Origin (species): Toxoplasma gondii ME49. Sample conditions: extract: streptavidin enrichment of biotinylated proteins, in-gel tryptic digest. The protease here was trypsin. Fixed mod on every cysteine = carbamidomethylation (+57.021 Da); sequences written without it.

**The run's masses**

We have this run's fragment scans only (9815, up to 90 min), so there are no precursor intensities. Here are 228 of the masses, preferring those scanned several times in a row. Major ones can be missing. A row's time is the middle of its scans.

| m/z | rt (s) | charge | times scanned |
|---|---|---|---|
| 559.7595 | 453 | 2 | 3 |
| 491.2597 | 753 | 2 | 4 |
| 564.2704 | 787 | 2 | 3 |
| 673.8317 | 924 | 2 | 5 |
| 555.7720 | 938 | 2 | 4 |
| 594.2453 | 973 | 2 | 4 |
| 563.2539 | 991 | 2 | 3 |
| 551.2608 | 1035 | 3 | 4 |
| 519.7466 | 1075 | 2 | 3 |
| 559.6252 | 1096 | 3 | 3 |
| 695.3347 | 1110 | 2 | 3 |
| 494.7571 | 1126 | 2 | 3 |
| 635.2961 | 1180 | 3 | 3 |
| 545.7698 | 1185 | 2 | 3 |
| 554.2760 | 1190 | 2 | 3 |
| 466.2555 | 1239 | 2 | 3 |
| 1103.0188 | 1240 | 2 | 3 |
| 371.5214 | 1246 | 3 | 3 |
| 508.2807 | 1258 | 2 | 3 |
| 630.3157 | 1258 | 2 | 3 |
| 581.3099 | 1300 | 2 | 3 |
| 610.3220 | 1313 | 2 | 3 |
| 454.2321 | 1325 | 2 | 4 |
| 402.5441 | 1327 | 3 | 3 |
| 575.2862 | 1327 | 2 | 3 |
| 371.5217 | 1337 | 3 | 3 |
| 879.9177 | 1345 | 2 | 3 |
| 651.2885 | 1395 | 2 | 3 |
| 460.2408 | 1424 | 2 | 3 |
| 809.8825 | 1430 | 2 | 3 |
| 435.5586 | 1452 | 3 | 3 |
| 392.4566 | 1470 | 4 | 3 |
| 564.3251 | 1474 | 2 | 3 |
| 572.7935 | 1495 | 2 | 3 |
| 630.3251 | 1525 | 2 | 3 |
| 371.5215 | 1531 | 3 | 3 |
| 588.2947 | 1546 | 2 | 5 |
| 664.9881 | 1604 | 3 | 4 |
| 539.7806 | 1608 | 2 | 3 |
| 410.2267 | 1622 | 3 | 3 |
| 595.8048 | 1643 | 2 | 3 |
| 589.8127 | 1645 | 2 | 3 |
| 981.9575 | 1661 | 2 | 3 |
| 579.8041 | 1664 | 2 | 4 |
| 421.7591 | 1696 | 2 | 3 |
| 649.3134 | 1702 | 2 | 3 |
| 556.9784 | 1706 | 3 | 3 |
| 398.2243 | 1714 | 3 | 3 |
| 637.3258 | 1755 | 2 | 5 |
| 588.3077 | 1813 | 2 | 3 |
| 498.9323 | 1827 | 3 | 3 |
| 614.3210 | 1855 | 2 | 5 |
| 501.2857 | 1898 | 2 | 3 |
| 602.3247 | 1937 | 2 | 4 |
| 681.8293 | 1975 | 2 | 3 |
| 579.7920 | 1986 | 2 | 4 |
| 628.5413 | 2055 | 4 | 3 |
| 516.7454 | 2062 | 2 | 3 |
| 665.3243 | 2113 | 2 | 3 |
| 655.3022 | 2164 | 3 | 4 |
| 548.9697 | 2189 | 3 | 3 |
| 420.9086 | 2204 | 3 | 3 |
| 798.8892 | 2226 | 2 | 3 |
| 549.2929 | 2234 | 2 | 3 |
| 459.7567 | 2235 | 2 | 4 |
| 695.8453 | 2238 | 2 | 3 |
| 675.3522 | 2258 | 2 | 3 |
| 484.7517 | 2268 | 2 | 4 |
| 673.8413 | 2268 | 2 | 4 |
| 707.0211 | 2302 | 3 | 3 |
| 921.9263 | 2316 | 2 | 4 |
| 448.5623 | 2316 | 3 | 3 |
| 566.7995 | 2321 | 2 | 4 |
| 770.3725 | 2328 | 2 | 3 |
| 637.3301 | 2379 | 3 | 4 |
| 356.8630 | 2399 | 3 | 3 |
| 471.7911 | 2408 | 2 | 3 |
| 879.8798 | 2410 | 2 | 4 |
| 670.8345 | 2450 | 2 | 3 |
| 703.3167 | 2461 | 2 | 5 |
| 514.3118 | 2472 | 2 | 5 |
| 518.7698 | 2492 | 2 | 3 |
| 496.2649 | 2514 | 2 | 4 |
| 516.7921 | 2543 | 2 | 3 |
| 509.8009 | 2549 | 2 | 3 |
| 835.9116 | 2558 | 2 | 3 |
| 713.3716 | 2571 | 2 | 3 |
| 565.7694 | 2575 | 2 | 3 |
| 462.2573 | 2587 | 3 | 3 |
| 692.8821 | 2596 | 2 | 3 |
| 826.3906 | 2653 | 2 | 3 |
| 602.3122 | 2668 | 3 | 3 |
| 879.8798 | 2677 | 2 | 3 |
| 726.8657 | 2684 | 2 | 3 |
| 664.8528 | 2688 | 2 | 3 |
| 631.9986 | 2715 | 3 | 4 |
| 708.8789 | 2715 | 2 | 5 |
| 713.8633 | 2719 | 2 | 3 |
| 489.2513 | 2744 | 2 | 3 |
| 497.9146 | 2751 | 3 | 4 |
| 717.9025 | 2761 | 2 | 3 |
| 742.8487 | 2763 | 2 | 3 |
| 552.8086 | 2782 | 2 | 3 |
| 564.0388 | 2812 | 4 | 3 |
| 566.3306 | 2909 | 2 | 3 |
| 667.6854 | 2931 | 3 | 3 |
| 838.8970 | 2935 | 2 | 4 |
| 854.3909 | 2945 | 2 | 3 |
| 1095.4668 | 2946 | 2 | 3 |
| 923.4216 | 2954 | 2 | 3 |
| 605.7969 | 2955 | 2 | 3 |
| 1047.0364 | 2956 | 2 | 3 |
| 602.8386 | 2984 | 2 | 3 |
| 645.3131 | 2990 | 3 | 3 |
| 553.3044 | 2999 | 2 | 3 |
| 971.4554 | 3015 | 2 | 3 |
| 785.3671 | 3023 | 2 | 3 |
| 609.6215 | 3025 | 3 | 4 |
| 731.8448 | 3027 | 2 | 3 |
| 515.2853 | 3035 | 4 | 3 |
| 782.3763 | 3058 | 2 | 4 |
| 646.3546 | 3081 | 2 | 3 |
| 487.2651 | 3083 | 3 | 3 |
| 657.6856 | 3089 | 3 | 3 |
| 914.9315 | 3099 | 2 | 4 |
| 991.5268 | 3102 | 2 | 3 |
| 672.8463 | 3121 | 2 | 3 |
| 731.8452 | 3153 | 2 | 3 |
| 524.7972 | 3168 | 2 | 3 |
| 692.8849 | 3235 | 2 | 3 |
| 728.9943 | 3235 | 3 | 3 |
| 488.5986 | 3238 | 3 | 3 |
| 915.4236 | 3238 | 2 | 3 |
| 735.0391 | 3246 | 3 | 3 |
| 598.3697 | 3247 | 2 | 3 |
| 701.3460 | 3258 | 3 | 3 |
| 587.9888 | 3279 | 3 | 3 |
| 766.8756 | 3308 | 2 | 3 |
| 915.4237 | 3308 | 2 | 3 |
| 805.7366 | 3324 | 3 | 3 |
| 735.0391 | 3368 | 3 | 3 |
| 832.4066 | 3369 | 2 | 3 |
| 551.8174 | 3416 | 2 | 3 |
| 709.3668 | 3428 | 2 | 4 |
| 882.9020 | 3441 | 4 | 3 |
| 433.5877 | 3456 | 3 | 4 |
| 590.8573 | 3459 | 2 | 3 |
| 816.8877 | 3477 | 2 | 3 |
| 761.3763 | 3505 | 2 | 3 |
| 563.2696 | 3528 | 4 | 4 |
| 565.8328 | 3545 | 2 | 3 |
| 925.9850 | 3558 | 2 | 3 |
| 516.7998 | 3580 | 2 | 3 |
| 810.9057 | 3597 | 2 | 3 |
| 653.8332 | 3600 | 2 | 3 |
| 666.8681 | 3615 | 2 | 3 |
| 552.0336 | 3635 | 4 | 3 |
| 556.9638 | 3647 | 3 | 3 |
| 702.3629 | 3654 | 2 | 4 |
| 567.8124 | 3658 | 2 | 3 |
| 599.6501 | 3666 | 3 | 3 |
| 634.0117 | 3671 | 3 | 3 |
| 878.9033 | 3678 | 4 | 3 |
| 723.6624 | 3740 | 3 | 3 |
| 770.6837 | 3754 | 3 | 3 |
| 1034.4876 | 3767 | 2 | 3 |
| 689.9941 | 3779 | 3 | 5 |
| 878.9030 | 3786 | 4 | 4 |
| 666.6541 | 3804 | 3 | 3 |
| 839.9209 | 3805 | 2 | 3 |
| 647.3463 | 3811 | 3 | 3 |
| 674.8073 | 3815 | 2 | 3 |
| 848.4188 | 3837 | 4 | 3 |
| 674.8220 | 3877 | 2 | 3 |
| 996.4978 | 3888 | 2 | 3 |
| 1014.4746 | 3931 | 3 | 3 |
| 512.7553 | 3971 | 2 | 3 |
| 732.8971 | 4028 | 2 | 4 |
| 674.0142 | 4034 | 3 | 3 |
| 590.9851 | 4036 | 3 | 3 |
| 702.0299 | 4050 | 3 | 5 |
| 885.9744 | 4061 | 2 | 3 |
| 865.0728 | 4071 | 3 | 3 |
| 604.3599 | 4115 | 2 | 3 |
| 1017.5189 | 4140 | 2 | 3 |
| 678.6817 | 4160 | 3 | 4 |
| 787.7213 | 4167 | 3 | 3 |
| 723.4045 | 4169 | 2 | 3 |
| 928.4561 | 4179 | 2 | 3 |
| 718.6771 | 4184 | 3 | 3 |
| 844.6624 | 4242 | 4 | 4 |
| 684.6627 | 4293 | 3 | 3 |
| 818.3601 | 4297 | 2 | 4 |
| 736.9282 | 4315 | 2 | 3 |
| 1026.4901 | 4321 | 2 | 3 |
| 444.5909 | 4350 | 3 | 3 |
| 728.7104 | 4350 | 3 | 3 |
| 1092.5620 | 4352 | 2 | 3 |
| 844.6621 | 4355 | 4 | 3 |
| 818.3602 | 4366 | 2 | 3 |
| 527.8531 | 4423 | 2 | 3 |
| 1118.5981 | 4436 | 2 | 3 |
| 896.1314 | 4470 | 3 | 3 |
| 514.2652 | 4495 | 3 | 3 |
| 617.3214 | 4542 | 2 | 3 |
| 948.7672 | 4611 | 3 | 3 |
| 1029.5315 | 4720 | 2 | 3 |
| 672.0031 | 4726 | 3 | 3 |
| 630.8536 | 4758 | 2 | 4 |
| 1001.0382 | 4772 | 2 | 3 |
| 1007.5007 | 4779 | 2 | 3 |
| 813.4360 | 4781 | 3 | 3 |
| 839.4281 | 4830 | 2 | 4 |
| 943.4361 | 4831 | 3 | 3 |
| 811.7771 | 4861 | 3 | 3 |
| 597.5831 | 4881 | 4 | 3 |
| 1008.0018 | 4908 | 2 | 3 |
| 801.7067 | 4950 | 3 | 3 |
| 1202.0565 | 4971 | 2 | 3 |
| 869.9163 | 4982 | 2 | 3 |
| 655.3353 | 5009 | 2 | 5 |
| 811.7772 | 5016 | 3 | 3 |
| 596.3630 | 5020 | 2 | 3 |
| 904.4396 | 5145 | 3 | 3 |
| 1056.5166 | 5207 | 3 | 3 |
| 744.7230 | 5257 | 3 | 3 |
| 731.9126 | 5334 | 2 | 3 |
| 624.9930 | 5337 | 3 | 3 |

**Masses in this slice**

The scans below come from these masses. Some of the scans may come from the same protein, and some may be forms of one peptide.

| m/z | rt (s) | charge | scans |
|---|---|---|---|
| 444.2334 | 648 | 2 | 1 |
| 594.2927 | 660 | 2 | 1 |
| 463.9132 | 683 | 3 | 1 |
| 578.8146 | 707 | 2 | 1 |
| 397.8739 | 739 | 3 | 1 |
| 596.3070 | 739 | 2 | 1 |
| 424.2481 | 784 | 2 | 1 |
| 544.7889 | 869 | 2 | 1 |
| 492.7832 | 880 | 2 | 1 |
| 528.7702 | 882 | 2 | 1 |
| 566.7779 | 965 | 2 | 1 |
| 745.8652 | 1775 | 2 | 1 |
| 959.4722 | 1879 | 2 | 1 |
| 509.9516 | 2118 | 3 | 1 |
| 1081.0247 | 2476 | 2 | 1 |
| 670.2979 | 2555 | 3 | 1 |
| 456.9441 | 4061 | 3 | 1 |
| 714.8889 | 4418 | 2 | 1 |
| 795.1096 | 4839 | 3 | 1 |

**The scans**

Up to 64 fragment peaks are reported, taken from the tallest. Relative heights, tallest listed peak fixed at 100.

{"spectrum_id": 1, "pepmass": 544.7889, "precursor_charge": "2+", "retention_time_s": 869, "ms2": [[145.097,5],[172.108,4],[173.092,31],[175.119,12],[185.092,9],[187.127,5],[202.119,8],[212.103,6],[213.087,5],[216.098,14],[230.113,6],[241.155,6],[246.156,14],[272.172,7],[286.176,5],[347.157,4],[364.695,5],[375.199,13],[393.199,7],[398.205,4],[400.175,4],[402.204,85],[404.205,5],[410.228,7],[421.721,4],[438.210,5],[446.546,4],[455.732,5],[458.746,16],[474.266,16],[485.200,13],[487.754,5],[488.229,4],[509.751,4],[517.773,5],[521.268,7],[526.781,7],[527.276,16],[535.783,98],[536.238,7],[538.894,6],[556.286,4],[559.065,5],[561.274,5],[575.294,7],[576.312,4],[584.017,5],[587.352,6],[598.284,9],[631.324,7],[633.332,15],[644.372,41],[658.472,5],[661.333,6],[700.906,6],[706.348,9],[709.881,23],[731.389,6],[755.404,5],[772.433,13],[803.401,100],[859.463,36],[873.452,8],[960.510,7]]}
Sequence: QTSQGLVEAR, probability 99%
What each peak is:
  175.119 y1
  246.156 y2
  375.199 y3
  474.266 y4
  587.352 y5
  644.372 y6
  772.433 y7
  859.463 y8
  960.510 y9
  230.113 b2
  755.404 y7-NH3
  421.721 y8-NH3^2
  212.103 b2-H2O
  213.087 b2-NH3
  485.200 b5-NH3
  598.284 b6-NH3
  202.119 a2
  535.783 p-H2O^2

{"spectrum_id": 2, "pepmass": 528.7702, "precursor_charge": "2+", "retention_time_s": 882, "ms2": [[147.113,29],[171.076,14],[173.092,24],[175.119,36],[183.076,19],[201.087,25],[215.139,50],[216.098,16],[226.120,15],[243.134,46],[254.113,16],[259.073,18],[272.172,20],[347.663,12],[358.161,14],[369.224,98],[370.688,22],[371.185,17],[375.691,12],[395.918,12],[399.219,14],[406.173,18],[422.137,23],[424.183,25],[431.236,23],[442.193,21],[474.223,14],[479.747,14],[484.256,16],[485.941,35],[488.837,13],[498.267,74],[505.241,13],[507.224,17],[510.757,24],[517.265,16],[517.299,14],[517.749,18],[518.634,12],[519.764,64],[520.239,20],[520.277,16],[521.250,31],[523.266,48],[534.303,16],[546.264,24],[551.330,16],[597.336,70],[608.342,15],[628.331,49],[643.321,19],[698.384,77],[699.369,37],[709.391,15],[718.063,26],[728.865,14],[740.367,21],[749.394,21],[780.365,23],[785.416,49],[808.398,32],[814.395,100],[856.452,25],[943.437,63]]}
Sequence: EAASTVEPPR, probability 99%
What each peak is:
  175.119 y1
  272.172 y2
  369.224 y3
  498.267 y4
  597.336 y5
  698.384 y6
  785.416 y7
  856.452 y8
  201.087 b2
  183.076 b2-H2O
  254.113 b3-H2O
  442.193 b5-H2O
  173.092 a2
  519.764 p-H2O^2

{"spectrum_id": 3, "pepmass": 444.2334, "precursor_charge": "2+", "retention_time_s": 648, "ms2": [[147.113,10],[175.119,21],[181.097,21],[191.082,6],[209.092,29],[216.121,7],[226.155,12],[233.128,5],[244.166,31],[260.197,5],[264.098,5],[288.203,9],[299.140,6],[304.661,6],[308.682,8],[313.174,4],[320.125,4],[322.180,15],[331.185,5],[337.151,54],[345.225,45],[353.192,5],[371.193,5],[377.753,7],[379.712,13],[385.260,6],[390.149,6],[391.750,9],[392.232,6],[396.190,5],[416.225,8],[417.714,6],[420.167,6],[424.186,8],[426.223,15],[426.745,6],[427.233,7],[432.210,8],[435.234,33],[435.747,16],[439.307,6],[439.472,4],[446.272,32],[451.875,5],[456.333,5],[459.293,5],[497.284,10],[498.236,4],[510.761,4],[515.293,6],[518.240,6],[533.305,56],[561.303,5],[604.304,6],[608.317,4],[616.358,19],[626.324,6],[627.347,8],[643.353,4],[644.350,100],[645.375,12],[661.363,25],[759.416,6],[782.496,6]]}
Sequence: EPQSTGLR, probability 99%
What each peak is:
  175.119 y1
  288.203 y2
  345.225 y3
  446.272 y4
  533.305 y5
  661.363 y6
  331.185 y6^2
  379.712 y7^2
  515.293 y5-H2O
  643.353 y6-H2O
  322.180 y6-H2O^2
  209.092 b2-H2O
  337.151 b3-H2O
  424.186 b4-H2O

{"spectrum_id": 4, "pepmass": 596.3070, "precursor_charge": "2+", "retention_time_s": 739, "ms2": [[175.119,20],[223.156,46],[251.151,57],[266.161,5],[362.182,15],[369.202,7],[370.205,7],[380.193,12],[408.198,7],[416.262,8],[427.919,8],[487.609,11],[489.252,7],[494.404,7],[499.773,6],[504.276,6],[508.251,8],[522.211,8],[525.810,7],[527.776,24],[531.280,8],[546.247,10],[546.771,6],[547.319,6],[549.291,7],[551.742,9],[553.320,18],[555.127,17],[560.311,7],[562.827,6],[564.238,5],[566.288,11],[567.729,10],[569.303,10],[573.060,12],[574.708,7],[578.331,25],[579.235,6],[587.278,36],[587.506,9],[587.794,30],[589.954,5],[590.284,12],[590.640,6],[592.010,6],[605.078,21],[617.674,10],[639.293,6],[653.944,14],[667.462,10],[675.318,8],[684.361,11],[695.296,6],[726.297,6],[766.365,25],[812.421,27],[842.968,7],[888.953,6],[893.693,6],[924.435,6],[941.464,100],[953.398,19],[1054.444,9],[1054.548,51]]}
Sequence: HLEQMHQLR, probability 99%
What each peak is:
  175.119 y1
  416.262 y3
  553.320 y4
  684.361 y5
  812.421 y6
  941.464 y7
  1054.548 y8
  527.776 y8^2
  251.151 b2
  380.193 b3
  508.251 b4
  639.293 b5
  924.435 y7-NH3
  362.182 b3-H2O
  223.156 a2
  587.794 p-NH3^2

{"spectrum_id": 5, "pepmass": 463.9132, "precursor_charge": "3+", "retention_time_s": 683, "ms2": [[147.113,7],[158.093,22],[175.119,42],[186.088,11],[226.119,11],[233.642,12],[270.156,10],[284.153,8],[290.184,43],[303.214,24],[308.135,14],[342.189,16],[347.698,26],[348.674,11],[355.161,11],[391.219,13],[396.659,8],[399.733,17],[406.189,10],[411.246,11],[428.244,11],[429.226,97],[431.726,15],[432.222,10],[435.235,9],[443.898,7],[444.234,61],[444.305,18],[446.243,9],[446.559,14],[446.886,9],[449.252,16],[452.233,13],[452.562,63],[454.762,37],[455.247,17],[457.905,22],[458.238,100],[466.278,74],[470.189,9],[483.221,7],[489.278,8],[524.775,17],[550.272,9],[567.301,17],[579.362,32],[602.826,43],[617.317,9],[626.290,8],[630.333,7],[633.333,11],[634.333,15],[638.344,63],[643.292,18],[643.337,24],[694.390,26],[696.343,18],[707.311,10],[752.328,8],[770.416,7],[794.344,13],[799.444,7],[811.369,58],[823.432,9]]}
Sequence: NARPQEDIYKR, probability 99%
What each peak is:
  175.119 y1
  303.214 y2
  466.278 y3
  233.642 y3^2
  579.362 y4
  290.184 y4^2
  694.390 y5
  347.698 y5^2
  823.432 y6
  524.775 y8^2
  602.826 y9^2
  638.344 y10^2
  186.088 b2
  342.189 b3
  567.301 b5
  284.153 b5^2
  696.343 b6
  348.674 b6^2
  811.369 b7
  406.189 b7^2
  449.252 y3-NH3
  550.272 b5-NH3
  794.344 b7-NH3
  158.093 a2
  457.905 p-H2O^3
  458.238 p-NH3^3
  226.119 PQ internal
  355.161 PQE internal
  470.189 PQED internal

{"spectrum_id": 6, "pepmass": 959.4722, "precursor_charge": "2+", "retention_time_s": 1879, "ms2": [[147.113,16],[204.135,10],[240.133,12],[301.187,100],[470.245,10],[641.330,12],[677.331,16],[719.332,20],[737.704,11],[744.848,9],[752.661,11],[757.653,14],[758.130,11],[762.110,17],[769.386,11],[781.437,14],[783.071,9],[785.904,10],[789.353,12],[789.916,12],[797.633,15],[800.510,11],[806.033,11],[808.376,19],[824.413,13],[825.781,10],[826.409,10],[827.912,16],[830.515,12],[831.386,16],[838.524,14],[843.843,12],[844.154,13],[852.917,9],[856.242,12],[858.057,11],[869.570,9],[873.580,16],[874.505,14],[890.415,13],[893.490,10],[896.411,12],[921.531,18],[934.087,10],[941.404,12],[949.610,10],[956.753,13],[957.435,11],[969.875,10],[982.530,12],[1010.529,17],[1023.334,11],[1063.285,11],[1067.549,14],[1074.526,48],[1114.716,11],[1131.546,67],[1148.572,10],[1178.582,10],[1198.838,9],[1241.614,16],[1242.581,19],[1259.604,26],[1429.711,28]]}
Sequence: GSLGSSGLQGPSNVM(ox)TQPGK, probability 90%
What each peak is:
  147.113 y1
  204.135 y2
  301.187 y3
  677.331 y6
  1074.526 y10
  1131.546 y11
  1259.604 y12
  1429.711 y14
  1241.614 b14
  1010.529 y10-CH4SO
  1067.549 y11-CH4SO
  1242.581 y12-NH3
  240.133 b3-H2O
  641.330 b8-H2O
  769.386 b9-H2O
  826.409 b10-H2O

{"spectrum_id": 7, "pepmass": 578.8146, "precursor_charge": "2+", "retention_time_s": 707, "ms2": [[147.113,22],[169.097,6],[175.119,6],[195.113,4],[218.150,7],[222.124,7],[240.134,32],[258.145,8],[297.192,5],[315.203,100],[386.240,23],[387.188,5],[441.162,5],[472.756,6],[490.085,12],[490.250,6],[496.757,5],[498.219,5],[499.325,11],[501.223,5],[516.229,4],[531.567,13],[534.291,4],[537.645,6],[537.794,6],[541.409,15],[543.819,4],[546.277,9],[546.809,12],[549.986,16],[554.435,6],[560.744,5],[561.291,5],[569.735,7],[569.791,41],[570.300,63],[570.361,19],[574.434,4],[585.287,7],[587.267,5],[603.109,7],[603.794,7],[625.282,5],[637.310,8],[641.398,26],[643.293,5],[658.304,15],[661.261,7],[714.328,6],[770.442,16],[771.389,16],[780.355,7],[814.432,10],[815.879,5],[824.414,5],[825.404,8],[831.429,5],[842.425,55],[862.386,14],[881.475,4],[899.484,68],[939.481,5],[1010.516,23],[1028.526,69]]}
Sequence: KEEEAALAPAK, probability 99%
What each peak is:
  147.113 y1
  218.150 y2
  315.203 y3
  386.240 y4
  499.325 y5
  570.361 y6
  641.398 y7
  770.442 y8
  899.484 y9
  1028.526 y10
  258.145 b2
  387.188 b3
  516.229 b4
  587.267 b5
  658.304 b6
  771.389 b7
  842.425 b8
  939.481 b9
  1010.516 b10
  297.192 y3-H2O
  881.475 y9-H2O
  240.134 b2-H2O
  498.219 b4-H2O
  824.414 b8-H2O
  825.404 b8-NH3
  496.757 b10-H2O^2
  814.432 a8
  570.300 p-NH3^2
  169.097 AP internal

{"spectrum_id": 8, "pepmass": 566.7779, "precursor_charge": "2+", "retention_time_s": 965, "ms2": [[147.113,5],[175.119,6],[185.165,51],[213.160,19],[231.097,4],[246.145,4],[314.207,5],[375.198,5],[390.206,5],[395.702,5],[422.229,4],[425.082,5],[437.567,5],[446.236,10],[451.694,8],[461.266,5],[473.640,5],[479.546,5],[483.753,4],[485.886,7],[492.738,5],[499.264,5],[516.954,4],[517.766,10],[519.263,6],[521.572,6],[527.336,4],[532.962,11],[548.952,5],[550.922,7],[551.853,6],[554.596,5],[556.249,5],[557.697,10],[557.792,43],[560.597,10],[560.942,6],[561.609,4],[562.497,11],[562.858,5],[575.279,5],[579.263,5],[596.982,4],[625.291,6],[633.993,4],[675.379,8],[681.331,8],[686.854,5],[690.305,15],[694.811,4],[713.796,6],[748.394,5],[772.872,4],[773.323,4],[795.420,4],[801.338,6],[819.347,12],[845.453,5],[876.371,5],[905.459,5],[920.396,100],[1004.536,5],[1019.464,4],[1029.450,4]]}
Sequence: LVTEDEAAER, probability 99%
What each peak is:
  175.119 y1
  375.198 y3
  446.236 y4
  575.279 y5
  690.305 y6
  819.347 y7
  920.396 y8
  1019.464 y9
  213.160 b2
  314.207 b3
  801.338 y7-H2O
  451.694 y8-H2O^2
  185.165 a2
  231.097 TE internal

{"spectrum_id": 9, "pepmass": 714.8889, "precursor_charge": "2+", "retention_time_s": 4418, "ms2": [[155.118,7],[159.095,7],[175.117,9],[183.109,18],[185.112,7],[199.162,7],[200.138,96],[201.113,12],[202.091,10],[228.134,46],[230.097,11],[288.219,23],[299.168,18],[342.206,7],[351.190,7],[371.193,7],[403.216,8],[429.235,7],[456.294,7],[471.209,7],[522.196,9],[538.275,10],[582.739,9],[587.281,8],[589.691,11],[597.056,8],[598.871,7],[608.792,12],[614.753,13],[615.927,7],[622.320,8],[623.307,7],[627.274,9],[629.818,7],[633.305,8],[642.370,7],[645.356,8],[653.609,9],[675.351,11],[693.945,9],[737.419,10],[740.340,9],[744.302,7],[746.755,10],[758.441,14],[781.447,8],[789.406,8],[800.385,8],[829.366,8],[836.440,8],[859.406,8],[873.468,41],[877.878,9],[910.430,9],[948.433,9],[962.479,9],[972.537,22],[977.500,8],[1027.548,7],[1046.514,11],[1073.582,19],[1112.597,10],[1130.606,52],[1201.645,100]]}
Sequence: NIAGTVDLLEDLR, probability 99%
What each peak is:
  175.117 y1
  645.356 y5
  758.441 y6
  873.468 y7
  972.537 y8
  1073.582 y9
  1130.606 y10
  1201.645 y11
  228.134 b2
  299.168 b3
  1112.597 y10-H2O
  200.138 a2
  429.235 TVDL internal

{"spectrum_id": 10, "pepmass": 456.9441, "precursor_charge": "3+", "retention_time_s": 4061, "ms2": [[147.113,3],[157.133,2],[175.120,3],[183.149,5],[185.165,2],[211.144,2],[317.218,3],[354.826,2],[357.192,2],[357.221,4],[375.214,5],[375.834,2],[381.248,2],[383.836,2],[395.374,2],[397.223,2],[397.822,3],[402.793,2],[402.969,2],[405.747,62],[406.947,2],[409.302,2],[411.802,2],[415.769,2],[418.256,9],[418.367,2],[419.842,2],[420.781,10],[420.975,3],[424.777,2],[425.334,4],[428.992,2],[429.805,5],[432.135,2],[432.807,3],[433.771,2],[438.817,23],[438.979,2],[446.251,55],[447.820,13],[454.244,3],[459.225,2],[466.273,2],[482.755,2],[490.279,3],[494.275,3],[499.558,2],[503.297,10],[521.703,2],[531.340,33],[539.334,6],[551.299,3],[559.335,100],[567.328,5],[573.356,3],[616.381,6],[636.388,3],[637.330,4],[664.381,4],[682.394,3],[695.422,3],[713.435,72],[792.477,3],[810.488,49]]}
Sequence: RAFALPPLWGLK, probability 99%
What each peak is:
  147.113 y1
  317.218 y3
  503.297 y4
  616.381 y5
  713.435 y6
  357.221 y6^2
  810.488 y7
  405.747 y7^2
  375.214 b3
  446.251 b4
  559.335 b5
  418.256 a4
  531.340 a5
  183.149 LP-CO internal
  211.144 LP internal
  357.192 LWG internal
  397.223 PLW internal
  454.244 PLWG internal
  494.275 PPLW internal
  551.299 PPLWG internal
  567.328 PLWGL internal
  664.381 PPLWGL internal

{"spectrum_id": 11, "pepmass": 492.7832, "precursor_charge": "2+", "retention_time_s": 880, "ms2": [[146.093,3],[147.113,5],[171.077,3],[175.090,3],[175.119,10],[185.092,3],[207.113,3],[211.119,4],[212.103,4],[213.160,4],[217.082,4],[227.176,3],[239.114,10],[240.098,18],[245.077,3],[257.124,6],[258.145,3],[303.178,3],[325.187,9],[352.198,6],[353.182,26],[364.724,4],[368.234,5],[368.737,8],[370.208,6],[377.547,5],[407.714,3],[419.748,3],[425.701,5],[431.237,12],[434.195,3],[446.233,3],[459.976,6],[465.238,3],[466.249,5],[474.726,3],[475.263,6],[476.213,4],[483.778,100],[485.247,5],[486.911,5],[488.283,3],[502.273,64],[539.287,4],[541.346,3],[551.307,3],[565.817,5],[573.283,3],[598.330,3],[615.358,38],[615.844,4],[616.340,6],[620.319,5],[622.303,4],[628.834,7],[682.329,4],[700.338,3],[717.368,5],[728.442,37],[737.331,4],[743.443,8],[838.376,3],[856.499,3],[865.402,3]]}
Sequence: QQLLAQQR, probability 99%
What each peak is:
  175.119 y1
  303.178 y2
  431.237 y3
  502.273 y4
  615.358 y5
  728.442 y6
  364.724 y6^2
  856.499 y7
  257.124 b2
  370.208 b3
  485.247 y4-NH3
  598.330 y5-NH3
  239.114 b2-H2O
  240.098 b2-NH3
  352.198 b3-H2O
  353.182 b3-NH3
  483.778 p-H2O^2
  227.176 LL internal

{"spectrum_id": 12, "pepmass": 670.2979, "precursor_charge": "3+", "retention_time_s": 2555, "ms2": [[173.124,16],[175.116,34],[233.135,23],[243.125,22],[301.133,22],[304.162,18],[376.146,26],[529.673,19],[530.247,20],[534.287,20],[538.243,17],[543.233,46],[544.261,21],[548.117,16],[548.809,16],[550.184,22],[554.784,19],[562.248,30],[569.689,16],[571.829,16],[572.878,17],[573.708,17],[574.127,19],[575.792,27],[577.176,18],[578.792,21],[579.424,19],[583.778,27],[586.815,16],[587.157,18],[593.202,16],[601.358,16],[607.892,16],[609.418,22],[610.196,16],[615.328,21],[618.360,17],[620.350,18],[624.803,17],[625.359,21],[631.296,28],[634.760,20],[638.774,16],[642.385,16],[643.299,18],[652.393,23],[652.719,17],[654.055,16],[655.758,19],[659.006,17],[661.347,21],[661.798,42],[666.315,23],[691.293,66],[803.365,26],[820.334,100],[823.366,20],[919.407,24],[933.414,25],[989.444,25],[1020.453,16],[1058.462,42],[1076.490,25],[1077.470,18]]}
Sequence: YHLEPYDASLEEEEER, probability 99%
What each peak is:
  175.116 y1
  304.162 y2
  562.248 y4
  691.293 y5
  820.334 y6
  933.414 y7
  1020.453 y8
  301.133 b2
  803.365 b6
  989.444 b8
  1058.462 b9-H2O

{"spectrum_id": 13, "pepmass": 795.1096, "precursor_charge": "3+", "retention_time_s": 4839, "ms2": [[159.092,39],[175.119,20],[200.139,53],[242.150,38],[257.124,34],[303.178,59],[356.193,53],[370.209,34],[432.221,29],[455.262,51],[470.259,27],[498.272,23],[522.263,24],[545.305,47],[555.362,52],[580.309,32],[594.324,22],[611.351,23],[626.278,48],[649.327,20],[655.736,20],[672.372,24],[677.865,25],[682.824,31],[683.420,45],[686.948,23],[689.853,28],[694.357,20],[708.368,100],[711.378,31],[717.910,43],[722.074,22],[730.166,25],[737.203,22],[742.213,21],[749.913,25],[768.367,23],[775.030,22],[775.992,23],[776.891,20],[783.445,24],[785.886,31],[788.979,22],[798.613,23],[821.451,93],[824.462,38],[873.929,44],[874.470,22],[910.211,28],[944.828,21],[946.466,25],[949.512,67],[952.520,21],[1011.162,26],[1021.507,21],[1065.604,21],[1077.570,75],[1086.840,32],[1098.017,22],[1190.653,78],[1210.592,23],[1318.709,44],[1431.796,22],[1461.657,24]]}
Sequence: NLQVQQLQLQIQQLYLEQR, probability 99%
What each peak is:
  175.119 y1
  303.178 y2
  432.221 y3
  545.305 y4
  708.368 y5
  821.451 y6
  949.512 y7
  1077.570 y8
  1190.653 y9
  1318.709 y10
  1431.796 y11
  356.193 b3
  455.262 b4
  711.378 b6
  824.462 b7
  952.520 b8
  1065.604 b9
  694.357 b6-NH3
  200.139 a2
  242.150 LQ internal
  257.124 QQ internal
  370.209 QQL internal

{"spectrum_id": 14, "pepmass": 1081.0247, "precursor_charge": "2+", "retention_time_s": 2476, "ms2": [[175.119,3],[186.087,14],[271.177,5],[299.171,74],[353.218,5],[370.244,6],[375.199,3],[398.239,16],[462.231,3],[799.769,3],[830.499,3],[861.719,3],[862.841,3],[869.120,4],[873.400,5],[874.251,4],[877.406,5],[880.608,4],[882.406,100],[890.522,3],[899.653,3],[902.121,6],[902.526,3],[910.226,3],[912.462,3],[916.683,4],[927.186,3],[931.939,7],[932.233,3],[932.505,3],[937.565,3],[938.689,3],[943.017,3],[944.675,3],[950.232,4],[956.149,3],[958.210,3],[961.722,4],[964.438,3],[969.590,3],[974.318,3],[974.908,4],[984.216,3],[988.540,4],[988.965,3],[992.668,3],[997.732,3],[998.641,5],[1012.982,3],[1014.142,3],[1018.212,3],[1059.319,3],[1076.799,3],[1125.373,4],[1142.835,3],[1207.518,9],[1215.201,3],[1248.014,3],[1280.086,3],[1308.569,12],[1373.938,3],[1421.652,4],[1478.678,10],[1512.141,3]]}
Sequence: ANLVPSTGLTGGSEGTGAESAER, probability 99%
What each peak is:
  175.119 y1
  375.199 y3
  462.231 y4
  877.406 y9
  1207.518 y13
  1308.569 y14
  1421.652 y15
  1478.678 y16
  882.406 y19^2
  931.939 y20^2
  186.087 b2
  299.171 b3
  398.239 b4
  873.400 y19-H2O^2
  271.177 a3
  370.244 a4

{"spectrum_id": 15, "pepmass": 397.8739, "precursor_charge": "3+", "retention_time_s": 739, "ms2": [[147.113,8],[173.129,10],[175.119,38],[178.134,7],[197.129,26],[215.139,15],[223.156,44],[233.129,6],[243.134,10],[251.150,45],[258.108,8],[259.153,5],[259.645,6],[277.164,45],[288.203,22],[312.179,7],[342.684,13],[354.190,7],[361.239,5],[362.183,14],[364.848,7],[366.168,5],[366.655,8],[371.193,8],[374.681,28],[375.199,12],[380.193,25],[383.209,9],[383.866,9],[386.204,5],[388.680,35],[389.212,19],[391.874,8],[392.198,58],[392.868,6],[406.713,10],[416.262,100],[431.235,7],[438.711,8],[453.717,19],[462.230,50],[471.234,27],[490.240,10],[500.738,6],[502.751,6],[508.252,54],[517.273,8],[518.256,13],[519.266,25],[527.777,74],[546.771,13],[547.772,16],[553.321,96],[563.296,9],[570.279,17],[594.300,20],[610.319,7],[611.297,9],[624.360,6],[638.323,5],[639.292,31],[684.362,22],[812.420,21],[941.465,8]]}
Same neutral mass as scan 4, at another charge and at about the same time. Recurring here: that scan's b5, y1, y3, y4, y5, y6, y7 and y8^2.
Sequence: HLEQMHQLR, probability 99%
What each peak is:
  175.119 y1
  288.203 y2
  416.262 y3
  553.321 y4
  277.164 y4^2
  684.362 y5
  342.684 y5^2
  812.420 y6
  406.713 y6^2
  941.465 y7
  471.234 y7^2
  527.777 y8^2
  251.150 b2
  380.193 b3
  508.252 b4
  639.292 b5
  388.680 b6^2
  462.230 y7-H2O^2
  519.266 y8-NH3^2
  362.183 b3-H2O
  490.240 b4-H2O
  500.738 b8-NH3^2
  223.156 a2
  611.297 a5
  391.874 p-H2O^3
  392.198 p-NH3^3
  215.139 LE-CO internal
  243.134 LE internal
  258.108 EQ internal
  371.193 LEQ internal

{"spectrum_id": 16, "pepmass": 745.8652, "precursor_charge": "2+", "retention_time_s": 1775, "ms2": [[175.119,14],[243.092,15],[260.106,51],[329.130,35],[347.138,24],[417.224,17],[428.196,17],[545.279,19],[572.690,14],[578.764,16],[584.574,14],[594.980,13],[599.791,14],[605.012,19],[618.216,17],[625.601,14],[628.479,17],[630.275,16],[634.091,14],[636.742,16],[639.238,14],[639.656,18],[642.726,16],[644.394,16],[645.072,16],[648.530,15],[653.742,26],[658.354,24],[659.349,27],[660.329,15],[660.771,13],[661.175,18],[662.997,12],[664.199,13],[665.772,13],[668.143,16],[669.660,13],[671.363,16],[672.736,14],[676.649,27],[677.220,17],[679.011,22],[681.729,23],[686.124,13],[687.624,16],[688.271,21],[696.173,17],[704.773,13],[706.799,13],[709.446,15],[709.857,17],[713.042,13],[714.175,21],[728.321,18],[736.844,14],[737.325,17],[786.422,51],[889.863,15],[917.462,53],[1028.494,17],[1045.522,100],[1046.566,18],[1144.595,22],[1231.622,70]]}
Sequence: MQSVQMQLQNQR, probability 99%
What each peak is:
  175.119 y1
  417.224 y3
  545.279 y4
  786.422 y6
  917.462 y7
  1045.522 y8
  1144.595 y9
  1231.622 y10
  260.106 b2
  347.138 b3
  1028.494 y8-NH3
  329.130 b3-H2O
  428.196 b4-H2O

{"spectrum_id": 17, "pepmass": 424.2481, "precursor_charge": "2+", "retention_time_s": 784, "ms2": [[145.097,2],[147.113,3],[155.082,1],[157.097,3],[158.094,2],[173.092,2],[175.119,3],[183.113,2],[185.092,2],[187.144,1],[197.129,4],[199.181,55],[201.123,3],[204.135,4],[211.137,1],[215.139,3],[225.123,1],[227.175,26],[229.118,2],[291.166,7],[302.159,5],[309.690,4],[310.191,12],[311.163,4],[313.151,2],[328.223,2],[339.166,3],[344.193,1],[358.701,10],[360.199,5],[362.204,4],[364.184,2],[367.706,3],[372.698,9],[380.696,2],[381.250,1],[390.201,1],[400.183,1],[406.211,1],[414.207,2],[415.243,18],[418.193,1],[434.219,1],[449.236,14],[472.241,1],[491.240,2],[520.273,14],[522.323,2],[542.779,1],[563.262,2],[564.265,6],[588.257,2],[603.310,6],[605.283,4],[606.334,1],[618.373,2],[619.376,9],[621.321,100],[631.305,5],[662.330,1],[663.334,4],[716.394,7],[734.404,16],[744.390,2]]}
Sequence: LLTASASGK, probability 99%
What each peak is:
  147.113 y1
  204.135 y2
  291.166 y3
  362.204 y4
  449.236 y5
  225.123 y5^2
  520.273 y6
  621.321 y7
  311.163 y7^2
  734.404 y8
  367.706 y8^2
  227.175 b2
  328.223 b3
  344.193 y4-H2O
  173.092 y4-NH3^2
  603.310 y7-H2O
  302.159 y7-H2O^2
  716.394 y8-H2O
  358.701 y8-H2O^2
  381.250 b4-H2O
  199.181 a2
  415.243 p-H2O^2
  187.144 LT-CO internal
  197.129 LT-H2O internal
  215.139 LT internal

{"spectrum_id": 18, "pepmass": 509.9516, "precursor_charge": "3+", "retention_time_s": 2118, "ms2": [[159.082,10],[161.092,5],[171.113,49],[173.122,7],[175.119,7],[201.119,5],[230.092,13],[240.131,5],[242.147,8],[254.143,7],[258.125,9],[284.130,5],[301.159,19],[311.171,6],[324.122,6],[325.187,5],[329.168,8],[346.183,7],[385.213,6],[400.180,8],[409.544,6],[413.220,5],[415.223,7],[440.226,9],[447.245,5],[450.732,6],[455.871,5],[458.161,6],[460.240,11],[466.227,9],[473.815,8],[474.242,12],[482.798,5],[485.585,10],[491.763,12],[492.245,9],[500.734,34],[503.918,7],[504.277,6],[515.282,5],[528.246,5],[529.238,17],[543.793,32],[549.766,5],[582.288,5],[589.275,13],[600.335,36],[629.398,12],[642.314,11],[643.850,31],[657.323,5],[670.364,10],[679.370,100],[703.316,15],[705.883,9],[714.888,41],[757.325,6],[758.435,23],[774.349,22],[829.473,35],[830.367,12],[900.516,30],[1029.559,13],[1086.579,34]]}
Sequence: VAASLGEAAESLKGPK, probability 99%
What each peak is:
  629.398 y6
  758.435 y7
  829.473 y8
  900.516 y9
  1029.559 y10
  515.282 y10^2
  1086.579 y11
  543.793 y11^2
  600.335 y12^2
  643.850 y13^2
  679.370 y14^2
  714.888 y15^2
  171.113 b2
  242.147 b3
  670.364 y14-H2O^2
  705.883 y15-H2O^2
  311.171 b4-H2O
  504.277 p-NH3^3

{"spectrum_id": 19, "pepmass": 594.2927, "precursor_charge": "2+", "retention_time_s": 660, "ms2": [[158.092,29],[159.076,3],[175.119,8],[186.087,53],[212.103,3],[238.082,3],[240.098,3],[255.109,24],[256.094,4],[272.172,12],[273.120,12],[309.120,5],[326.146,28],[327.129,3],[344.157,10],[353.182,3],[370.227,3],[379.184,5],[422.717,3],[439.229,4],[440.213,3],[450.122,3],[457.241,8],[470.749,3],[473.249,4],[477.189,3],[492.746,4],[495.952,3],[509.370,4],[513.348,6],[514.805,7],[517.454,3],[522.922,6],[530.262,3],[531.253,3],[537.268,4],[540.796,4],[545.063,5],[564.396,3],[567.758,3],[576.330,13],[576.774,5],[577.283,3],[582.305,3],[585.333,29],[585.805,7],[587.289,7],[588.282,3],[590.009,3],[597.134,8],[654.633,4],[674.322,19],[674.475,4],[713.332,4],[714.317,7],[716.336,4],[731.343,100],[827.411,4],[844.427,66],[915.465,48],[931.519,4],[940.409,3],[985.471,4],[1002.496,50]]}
Sequence: NASALGSNSNPR, probability 99%
What each peak is:
  175.119 y1
  272.172 y2
  473.249 y4
  587.289 y5
  674.322 y6
  731.343 y7
  844.427 y8
  422.717 y8^2
  915.465 y9
  1002.496 y10
  537.268 y11^2
  186.087 b2
  273.120 b3
  344.157 b4
  457.241 b5
  713.332 y7-H2O
  714.317 y7-NH3
  985.471 y10-NH3
  492.746 y10-H2O^2
  255.109 b3-H2O
  256.094 b3-NH3
  326.146 b4-H2O
  327.129 b4-NH3
  439.229 b5-H2O
  440.213 b5-NH3
  158.092 a2
  159.076 AS internal
  212.103 NP internal

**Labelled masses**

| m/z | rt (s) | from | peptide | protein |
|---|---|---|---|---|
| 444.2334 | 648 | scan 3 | EPQSTGLR | Uncharacterized protein (S8GE08) |
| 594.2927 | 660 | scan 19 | NASALGSNSNPR | RNA recognition motif-containing protein (A0A125YJ75) |
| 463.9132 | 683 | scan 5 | NARPQEDIYKR | Uncharacterized protein (S8GE08) |
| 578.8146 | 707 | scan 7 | KEEEAALAPAK | Uncharacterized protein (S8GE08) |
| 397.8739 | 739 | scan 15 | HLEQMHQLR | Uncharacterized protein (S8GE08) |
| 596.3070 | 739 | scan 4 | HLEQMHQLR | Uncharacterized protein (S8GE08) |
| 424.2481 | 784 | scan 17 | LLTASASGK | Uncharacterized protein (S8GE08) |
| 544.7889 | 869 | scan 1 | QTSQGLVEAR | Uncharacterized protein (S8GE08) |
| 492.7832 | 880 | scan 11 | QQLLAQQR | Uncharacterized protein (S8GE08) |
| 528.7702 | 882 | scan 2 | EAASTVEPPR | Uncharacterized protein (S8GE08) |
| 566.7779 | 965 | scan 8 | LVTEDEAAER | Uncharacterized protein (S8GE08) |
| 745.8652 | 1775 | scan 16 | MQSVQMQLQNQR | Uncharacterized protein (S8GE08) |
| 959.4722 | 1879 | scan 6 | GSLGSSGLQGPSNVM(ox)TQPGK | Uncharacterized protein (S8GE08) |
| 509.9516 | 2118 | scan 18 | VAASLGEAAESLKGPK | Uncharacterized protein (S8GE08) |
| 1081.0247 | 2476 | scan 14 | ANLVPSTGLTGGSEGTGAESAER | Uncharacterized protein (S8GE08) |
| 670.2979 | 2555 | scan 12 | YHLEPYDASLEEEEER | Uncharacterized protein (S8GE08) |
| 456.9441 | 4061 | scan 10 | RAFALPPLWGLK | Uncharacterized protein (S8GE08) |
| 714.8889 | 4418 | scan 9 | NIAGTVDLLEDLR | Uncharacterized protein (S8GE08) |
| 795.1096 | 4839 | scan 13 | NLQVQQLQLQIQQLYLEQR | Uncharacterized protein (S8GE08) |

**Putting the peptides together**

- Scans 1, 2, 3, 4, 5, 6, 7, 8, 9, 10, 11, 12, 13, 14, 15, 16, 17 and 18: 17 peptides of Uncharacterized protein (TGME49_203980, S8GE08). These scans cover residues 147-157, 383-392, 494-509, 686-693, 1051-1062, 1170-1198, 1247-1256, 1371-1381, 1411-1420, 1445-1453, 1569-1576, 1587-1598, 1656-1683 and 1781-1823 of its 1919 residues.